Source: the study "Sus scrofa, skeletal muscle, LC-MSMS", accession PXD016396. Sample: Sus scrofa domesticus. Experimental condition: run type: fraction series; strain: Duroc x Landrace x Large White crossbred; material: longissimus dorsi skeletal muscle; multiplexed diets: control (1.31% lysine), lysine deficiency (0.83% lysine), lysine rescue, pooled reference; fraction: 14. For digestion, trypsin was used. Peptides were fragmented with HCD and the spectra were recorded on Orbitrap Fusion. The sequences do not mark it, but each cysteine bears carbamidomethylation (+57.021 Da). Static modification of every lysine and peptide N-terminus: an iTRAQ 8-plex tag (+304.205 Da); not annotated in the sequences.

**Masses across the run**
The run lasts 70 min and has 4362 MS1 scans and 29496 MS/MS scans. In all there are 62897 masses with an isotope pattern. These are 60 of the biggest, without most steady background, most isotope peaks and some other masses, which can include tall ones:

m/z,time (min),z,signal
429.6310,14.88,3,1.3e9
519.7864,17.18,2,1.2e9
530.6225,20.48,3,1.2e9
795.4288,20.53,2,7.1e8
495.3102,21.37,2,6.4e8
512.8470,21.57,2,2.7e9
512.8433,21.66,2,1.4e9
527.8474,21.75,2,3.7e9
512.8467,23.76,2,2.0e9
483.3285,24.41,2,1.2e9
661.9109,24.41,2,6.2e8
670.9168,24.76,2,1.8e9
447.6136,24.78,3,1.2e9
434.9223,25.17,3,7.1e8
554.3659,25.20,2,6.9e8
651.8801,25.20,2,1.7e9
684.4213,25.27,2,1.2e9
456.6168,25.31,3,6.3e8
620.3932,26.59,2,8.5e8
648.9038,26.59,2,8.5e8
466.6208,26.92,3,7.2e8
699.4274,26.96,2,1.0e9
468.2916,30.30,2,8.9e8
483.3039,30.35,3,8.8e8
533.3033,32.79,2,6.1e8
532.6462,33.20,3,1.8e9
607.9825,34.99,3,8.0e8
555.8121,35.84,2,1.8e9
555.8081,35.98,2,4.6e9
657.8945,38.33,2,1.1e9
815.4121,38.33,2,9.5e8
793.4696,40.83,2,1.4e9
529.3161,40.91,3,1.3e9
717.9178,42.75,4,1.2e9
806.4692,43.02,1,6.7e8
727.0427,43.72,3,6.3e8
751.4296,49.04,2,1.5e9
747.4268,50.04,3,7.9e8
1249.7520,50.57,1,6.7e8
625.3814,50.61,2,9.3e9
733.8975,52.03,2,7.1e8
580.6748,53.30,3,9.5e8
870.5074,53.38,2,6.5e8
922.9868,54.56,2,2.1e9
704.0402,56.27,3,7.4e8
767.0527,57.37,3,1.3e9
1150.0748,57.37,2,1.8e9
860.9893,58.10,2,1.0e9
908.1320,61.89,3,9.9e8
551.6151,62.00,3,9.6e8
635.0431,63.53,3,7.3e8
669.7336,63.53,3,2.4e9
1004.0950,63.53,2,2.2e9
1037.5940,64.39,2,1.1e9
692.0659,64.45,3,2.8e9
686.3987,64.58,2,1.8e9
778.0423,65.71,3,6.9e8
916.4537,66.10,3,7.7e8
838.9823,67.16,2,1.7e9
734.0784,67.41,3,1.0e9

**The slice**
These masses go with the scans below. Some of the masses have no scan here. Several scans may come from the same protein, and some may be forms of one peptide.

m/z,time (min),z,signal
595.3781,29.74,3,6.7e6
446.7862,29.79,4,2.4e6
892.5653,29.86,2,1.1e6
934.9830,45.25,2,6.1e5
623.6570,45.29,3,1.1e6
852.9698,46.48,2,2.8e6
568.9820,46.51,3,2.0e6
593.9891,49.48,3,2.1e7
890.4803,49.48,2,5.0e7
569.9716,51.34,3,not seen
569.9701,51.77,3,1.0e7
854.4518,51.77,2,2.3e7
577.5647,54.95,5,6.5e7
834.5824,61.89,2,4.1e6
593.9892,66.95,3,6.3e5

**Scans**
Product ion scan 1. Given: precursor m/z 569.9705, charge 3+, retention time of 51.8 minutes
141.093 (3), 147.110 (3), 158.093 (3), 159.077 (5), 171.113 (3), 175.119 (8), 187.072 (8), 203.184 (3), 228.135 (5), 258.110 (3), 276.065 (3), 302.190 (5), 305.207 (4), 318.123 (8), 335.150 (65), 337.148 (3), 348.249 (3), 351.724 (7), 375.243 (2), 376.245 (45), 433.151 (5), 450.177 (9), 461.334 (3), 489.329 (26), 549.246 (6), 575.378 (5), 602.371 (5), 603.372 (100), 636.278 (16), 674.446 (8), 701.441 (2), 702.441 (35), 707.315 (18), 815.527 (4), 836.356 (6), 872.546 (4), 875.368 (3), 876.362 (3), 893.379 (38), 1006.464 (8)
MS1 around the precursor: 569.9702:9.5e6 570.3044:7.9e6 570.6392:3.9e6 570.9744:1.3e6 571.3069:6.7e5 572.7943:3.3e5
Peptide call: AINVLGEASVDCR [near certain, 99%]
From: Myosin-binding protein H (A0A8D1W4V3)
Fragment annotation: 158.093 -> y1-NH3+, 159.077 -> int. AS, 171.113 -> int. LG, 175.119 -> y1+, 187.072 -> int. GE, 228.135 -> int. IN, 258.110 -> int. GEA, 276.065 -> int. DC, 318.123 -> y2-NH3+, 335.150 -> y2+, 433.151 -> y3-NH3+, 450.177 -> y3+, 461.334 -> a2+, 489.329 -> b2+, 549.246 -> y4+, 575.378 -> a3+, 603.372 -> b3+, 636.278 -> y5+, 674.446 -> a4+, 702.441 -> b4+, 707.315 -> y6+, 815.527 -> b5+, 836.356 -> y7+, 872.546 -> b6+, 875.368 -> y8-H2O+, 893.379 -> y8+, 1006.464 -> y9+

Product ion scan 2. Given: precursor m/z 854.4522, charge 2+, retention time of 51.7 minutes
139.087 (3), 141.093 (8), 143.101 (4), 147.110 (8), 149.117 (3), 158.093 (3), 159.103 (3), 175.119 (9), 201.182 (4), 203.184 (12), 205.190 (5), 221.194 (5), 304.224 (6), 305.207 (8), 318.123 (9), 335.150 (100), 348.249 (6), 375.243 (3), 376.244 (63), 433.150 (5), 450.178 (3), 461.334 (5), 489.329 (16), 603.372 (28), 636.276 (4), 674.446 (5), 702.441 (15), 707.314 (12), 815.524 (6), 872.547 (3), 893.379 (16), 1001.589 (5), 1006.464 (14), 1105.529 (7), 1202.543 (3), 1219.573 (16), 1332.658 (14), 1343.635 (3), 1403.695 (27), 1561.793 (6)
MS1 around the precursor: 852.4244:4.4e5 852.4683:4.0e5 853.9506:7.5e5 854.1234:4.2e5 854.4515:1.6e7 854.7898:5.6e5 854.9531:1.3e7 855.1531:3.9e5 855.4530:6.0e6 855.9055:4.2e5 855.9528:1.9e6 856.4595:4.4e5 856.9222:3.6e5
Same neutral mass as scan 1, in a different charge state and at about the same time. Recurring here: that scan's b6+, y1+, y2+, y3+, y5+, y6+, y8+ and y9+.
Peptide call: AINVLGEASVDCR [near certain, 99%]
From: Myosin-binding protein H (A0A8D1W4V3)
Fragment annotation: 158.093 -> y1-NH3+, 175.119 -> y1+, 318.123 -> y2-NH3+, 335.150 -> y2+, 348.249 -> a1+, 376.244 -> b1+, 433.150 -> y3-NH3+, 450.178 -> y3+, 461.334 -> a2+, 489.329 -> b2+, 603.372 -> b3+, 636.276 -> y5+, 674.446 -> a4+, 702.441 -> b4+, 707.314 -> y6+, 815.524 -> b5+, 872.547 -> b6+, 893.379 -> y8+, 1001.589 -> b7+, 1006.464 -> y9+, 1105.529 -> y10+, 1202.543 -> y11-NH3+, 1219.573 -> y11+, 1332.658 -> y12+

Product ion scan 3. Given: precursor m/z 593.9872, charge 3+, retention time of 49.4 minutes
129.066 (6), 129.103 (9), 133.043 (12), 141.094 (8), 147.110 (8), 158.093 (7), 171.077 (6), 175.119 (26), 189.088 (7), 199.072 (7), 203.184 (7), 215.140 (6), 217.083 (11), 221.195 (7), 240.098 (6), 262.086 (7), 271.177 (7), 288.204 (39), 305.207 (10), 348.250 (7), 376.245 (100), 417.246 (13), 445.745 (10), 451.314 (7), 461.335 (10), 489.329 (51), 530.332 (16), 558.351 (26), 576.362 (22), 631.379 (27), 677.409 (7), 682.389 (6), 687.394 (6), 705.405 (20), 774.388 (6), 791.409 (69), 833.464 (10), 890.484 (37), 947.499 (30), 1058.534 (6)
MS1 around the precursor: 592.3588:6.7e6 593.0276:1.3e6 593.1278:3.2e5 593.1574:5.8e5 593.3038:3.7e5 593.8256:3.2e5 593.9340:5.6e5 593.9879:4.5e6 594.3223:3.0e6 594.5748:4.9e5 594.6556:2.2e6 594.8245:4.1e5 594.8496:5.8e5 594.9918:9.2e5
Peptide call: AISEQGVCTLEIR [near certain, 99%]
From: Myosin-binding protein H (A0A8D1W4V3)
Fragment annotation: 133.043 -> imm(C(cam)), 158.093 -> y1-NH3+, 175.119 -> y1+, 189.088 -> int. SE-CO, 199.072 -> int. SE-H2O, 215.140 -> int. TL, 217.083 -> int. SE, 262.086 -> int. CT, 271.177 -> y2-NH3+, 288.204 -> y2+, 348.250 -> a1+, 376.245 -> b1+, 417.246 -> y3+, 445.745 -> y7++, 461.335 -> a2+, 489.329 -> b2+, 530.332 -> y4+, 558.351 -> b3-H2O+, 576.362 -> b3+, 631.379 -> y5+, 677.409 -> a4+, 687.394 -> b4-H2O+, 705.405 -> b4+, 774.388 -> y6-NH3+, 791.409 -> y6+, 833.464 -> b5+, 890.484 -> b6+, 947.499 -> y8+, 1058.534 -> y9-NH3+

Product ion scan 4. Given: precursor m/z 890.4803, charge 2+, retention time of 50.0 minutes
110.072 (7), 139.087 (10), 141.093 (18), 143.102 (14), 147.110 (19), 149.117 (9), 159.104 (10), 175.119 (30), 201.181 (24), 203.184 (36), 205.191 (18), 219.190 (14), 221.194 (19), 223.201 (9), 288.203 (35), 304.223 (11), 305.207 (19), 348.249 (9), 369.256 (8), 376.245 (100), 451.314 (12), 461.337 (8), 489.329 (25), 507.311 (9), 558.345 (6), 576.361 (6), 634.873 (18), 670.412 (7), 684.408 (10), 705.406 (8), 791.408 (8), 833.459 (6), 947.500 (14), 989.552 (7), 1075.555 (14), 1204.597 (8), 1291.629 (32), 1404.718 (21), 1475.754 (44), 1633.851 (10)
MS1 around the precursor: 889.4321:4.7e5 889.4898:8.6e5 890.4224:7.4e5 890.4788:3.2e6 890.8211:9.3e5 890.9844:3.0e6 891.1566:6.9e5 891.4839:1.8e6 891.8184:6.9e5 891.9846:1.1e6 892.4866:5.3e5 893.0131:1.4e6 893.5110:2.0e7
Same neutral mass as scan 3, at another charge. The peaks in common include that scan's b2+, b3+, b4+, b5+, y1+, y2+, y6+ and y8+.
Peptide call: AISEQGVCTLEIR [near certain, 99%]
From: Myosin-binding protein H (A0A8D1W4V3)
Fragment annotation: 175.119 -> y1+, 288.203 -> y2+, 348.249 -> a1+, 376.245 -> b1+, 461.337 -> a2+, 489.329 -> b2+, 558.345 -> b3-H2O+, 576.361 -> b3+, 705.406 -> b4+, 791.408 -> y6+, 833.459 -> b5+, 947.500 -> y8+, 989.552 -> b7+, 1075.555 -> y9+, 1204.597 -> y10+, 1291.629 -> y11+, 1404.718 -> y12+, 1475.754 -> b11-NH3+

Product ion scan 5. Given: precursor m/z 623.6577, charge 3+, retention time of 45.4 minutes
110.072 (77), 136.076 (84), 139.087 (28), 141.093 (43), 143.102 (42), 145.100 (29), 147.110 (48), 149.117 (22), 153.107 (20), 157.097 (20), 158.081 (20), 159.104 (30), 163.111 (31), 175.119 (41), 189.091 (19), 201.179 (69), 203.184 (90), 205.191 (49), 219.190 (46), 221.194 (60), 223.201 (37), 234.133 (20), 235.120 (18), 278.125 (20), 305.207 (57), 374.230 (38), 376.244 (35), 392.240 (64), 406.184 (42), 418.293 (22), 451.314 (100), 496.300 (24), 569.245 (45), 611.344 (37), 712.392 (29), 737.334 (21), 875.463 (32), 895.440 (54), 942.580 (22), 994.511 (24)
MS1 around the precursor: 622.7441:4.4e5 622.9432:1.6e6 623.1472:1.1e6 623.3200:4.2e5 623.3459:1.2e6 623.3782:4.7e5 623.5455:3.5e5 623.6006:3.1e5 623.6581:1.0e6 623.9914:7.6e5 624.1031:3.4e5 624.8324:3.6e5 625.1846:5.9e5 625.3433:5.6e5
Peptide call: SPFDSGVYTCK [near certain, 99%]
From: Myosin-binding protein H (A0A8D1W4V3)
Fragment annotation: 136.076 -> imm(Y), 392.240 -> b1+, 451.314 -> y1+, 611.344 -> y2+, 712.392 -> y3+, 875.463 -> y4+, 895.440 -> b6+, 994.511 -> b7+

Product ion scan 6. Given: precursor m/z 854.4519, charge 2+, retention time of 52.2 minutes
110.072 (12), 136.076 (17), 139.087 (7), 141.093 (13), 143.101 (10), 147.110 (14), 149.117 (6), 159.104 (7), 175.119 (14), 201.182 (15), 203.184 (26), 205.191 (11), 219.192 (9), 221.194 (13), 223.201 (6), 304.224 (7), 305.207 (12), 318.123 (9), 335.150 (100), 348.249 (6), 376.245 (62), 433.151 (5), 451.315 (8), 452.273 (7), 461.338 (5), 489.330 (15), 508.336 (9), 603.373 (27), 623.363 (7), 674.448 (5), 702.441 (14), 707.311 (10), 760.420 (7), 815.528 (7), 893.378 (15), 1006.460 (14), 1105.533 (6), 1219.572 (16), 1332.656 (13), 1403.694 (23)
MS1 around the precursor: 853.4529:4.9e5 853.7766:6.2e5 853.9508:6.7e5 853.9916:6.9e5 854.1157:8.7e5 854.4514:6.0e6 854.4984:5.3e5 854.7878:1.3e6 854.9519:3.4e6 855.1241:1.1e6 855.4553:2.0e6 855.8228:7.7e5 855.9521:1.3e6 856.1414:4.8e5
Same neutral mass as scan 1, at another charge and at about the same time. Recurring here: that scan's b3+, b4+, b5+, y1+, y2+, y6+, y8+ and y9+.
Peptide call: AINVLGEASVDCR [near certain, 99%]
From: Myosin-binding protein H (A0A8D1W4V3)
Fragment annotation: 175.119 -> y1+, 318.123 -> y2-NH3+, 335.150 -> y2+, 348.249 -> a1+, 376.245 -> b1+, 433.151 -> y3-NH3+, 461.338 -> a2+, 489.330 -> b2+, 603.373 -> b3+, 674.448 -> a4+, 702.441 -> b4+, 707.311 -> y6+, 815.528 -> b5+, 893.378 -> y8+, 1006.460 -> y9+, 1105.533 -> y10+, 1219.572 -> y11+, 1332.656 -> y12+

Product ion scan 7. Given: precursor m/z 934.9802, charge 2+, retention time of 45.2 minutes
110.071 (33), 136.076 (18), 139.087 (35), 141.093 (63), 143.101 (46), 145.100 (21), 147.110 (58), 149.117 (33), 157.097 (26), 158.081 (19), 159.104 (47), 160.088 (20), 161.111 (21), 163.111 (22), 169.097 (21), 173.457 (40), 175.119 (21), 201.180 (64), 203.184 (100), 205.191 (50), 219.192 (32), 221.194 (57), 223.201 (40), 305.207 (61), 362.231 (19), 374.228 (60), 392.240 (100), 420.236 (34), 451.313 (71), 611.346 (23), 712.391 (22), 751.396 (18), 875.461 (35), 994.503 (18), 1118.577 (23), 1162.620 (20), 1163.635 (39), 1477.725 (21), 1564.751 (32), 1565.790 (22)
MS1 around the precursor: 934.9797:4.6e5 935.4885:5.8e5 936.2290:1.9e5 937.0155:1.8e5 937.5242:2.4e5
The same neutral mass as scan 5, at another charge and at about the same time. The peaks in common include that scan's b1+, b7+, y1+, y2+, y3+ and y4+.
Peptide call: SPFDSGVYTCK [near certain, 99%]
From: Myosin-binding protein H (A0A8D1W4V3)
Fragment annotation: 136.076 -> imm(Y), 392.240 -> b1+, 451.313 -> y1+, 611.346 -> y2+, 712.391 -> y3+, 751.396 -> b4+, 875.461 -> y4+, 994.503 -> b7+, 1118.577 -> y7+, 1477.725 -> y10+

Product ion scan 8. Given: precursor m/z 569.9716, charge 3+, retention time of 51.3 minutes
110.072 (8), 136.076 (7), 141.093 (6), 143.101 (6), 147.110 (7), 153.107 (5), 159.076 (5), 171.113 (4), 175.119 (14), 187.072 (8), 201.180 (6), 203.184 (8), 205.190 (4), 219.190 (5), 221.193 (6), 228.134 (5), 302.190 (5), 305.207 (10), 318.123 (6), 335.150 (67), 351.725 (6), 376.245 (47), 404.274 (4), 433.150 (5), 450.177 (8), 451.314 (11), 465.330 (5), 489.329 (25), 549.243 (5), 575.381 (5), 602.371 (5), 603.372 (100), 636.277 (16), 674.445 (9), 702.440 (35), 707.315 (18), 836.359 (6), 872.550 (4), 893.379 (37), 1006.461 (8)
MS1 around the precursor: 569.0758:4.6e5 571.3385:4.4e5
The same neutral mass as scan 2, in a different charge state and at about the same time. The peaks in common include that scan's b6+, y1+, y2+, y3+, y5+, y6+, y8+ and y9+.
Peptide call: AINVLGEASVDCR [near certain, 99%]
From: Myosin-binding protein H (A0A8D1W4V3)
Fragment annotation: 159.076 -> int. AS, 171.113 -> int. LG, 175.119 -> y1+, 187.072 -> int. GE, 228.134 -> int. IN, 318.123 -> y2-NH3+, 335.150 -> y2+, 376.245 -> b1+, 433.150 -> y3-NH3+, 450.177 -> y3+, 489.329 -> b2+, 549.243 -> y4+, 575.381 -> a3+, 603.372 -> b3+, 636.277 -> y5+, 702.440 -> b4+, 707.315 -> y6+, 836.359 -> y7+, 872.550 -> b6+, 893.379 -> y8+, 1006.461 -> y9+

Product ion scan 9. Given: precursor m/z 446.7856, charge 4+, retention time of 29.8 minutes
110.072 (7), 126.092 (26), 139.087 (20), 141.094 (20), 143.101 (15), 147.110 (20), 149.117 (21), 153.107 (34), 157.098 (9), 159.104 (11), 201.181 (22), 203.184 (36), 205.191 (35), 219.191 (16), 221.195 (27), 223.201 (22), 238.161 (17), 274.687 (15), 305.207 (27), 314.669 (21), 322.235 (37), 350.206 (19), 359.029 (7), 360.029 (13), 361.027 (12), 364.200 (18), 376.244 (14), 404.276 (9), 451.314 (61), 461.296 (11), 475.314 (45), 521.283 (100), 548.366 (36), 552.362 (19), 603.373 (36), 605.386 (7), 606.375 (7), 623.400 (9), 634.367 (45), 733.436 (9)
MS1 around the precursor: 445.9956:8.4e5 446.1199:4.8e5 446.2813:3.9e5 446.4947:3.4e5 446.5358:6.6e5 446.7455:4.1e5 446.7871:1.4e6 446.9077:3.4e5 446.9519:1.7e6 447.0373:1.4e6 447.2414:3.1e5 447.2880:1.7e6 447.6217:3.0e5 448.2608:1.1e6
Peptide call: TDIVAKPK [near certain, 98%]
From: Myosin-binding protein H (A0A8D1W4V3)
Fragment annotation: 274.687 -> y2++, 305.207 -> tag ion, 451.314 -> y1+, 521.283 -> b2+, 548.366 -> y2+, 606.375 -> a3+, 634.367 -> b3+, 733.436 -> b4+

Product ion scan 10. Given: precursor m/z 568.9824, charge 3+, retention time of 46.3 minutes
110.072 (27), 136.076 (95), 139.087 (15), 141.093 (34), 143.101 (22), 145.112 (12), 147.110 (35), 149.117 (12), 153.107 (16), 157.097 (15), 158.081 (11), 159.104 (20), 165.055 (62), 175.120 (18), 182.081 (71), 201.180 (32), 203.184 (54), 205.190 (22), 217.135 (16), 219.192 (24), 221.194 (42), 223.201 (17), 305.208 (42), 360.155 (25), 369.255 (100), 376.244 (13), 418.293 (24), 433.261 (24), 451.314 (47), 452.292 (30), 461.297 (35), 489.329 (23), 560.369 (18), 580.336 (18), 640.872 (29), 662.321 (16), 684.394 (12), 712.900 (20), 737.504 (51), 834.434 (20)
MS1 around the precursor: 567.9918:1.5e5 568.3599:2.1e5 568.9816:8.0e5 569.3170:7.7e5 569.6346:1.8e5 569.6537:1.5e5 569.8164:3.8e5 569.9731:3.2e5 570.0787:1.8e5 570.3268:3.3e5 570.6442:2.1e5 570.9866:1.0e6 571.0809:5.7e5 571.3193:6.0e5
Peptide call: KPSPFDSGVY [near certain, 99%]
From: Myosin-binding protein H (A0A8D1W4V3)
Fragment annotation: 136.076 -> imm(Y), 182.081 -> y1+, 305.208 -> tag ion, 360.155 -> int. PFD, 369.255 -> b1++, 452.292 -> b3-H2O++, 461.297 -> b3++, 640.872 -> b6++, 684.394 -> b7++, 712.900 -> b8++, 737.504 -> b1+

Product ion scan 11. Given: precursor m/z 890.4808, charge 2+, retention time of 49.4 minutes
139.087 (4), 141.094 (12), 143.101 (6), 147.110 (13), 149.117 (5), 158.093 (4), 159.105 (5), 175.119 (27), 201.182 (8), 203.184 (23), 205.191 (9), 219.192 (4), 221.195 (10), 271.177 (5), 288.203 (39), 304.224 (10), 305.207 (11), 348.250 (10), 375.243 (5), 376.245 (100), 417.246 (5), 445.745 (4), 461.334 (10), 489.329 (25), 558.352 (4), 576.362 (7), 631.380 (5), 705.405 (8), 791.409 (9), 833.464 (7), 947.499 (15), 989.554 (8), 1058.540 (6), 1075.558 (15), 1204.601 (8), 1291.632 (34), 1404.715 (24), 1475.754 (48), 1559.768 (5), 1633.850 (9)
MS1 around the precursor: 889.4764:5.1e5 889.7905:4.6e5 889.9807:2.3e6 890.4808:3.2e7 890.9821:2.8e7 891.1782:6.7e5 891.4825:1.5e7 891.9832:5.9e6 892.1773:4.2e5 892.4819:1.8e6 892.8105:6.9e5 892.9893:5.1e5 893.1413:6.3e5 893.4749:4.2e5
The same precursor as scan 4. The peaks in common include scan 4's y1+, y2+, y6+, y8+, y9+, y10+, y11+ and y12+.
Peptide call: AISEQGVCTLEIR [near certain, 99%]
From: Myosin-binding protein H (A0A8D1W4V3)
Fragment annotation: 158.093 -> y1-NH3+, 175.119 -> y1+, 271.177 -> y2-NH3+, 288.203 -> y2+, 417.246 -> y3+, 445.745 -> y7++, 461.334 -> a2+, 489.329 -> b2+, 558.352 -> b3-H2O+, 576.362 -> b3+, 631.380 -> y5+, 705.405 -> b4+, 791.409 -> y6+, 833.464 -> b5+, 947.499 -> y8+, 989.554 -> b7+, 1058.540 -> y9-NH3+, 1075.558 -> y9+, 1204.601 -> y10+, 1291.632 -> y11+, 1404.715 -> y12+

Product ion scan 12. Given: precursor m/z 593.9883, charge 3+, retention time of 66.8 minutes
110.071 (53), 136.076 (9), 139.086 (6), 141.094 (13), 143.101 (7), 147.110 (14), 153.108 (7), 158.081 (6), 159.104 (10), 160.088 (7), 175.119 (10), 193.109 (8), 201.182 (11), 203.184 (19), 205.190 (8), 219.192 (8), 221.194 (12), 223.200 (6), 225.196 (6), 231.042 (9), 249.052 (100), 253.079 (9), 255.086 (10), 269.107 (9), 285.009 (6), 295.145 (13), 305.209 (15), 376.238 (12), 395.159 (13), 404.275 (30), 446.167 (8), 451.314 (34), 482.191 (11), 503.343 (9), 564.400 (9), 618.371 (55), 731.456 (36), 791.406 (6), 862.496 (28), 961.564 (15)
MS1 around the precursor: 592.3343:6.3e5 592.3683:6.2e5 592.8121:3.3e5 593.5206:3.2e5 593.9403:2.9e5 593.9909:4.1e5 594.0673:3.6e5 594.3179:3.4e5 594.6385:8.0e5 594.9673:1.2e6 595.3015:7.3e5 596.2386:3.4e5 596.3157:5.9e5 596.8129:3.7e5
Peptide call: AISEQGVCTLEIR [toss-up, 60%]; alternatively anything else [toss-up, 40%]
From: Myosin-binding protein H (A0A8D1W4V3), if the peptide is right
Fragment annotation: 175.119 -> y1+, 791.406 -> y6+

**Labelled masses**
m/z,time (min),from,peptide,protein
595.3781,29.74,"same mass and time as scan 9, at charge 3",TDIVAKPK,Myosin-binding protein H (A0A8D1W4V3)
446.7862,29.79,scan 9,TDIVAKPK,Myosin-binding protein H (A0A8D1W4V3)
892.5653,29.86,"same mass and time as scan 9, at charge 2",TDIVAKPK,Myosin-binding protein H (A0A8D1W4V3)
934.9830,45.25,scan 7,SPFDSGVYTCK,Myosin-binding protein H (A0A8D1W4V3)
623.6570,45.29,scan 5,SPFDSGVYTCK,Myosin-binding protein H (A0A8D1W4V3)
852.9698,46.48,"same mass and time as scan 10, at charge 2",KPSPFDSGVY,Myosin-binding protein H (A0A8D1W4V3)
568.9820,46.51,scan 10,KPSPFDSGVY,Myosin-binding protein H (A0A8D1W4V3)
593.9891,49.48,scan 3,AISEQGVCTLEIR,Myosin-binding protein H (A0A8D1W4V3)
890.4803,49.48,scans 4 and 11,AISEQGVCTLEIR,Myosin-binding protein H (A0A8D1W4V3)
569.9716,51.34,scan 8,AINVLGEASVDCR,Myosin-binding protein H (A0A8D1W4V3)
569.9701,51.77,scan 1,AINVLGEASVDCR,Myosin-binding protein H (A0A8D1W4V3)
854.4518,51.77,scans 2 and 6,AINVLGEASVDCR,Myosin-binding protein H (A0A8D1W4V3)
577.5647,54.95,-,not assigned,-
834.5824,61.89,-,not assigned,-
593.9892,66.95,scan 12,AISEQGVCTLEIR (uncertain),"Myosin-binding protein H (A0A8D1W4V3), if the peptide is right"

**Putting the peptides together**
- Scans 1, 2, 3, 4, 5, 6, 7, 8, 9, 10 and 11: 5 peptides of Myosin-binding protein H (A0A8D1W4V3). These scans cover residues 398-405 and 464-502 of its 515 residues. Scan 12 may belong here too.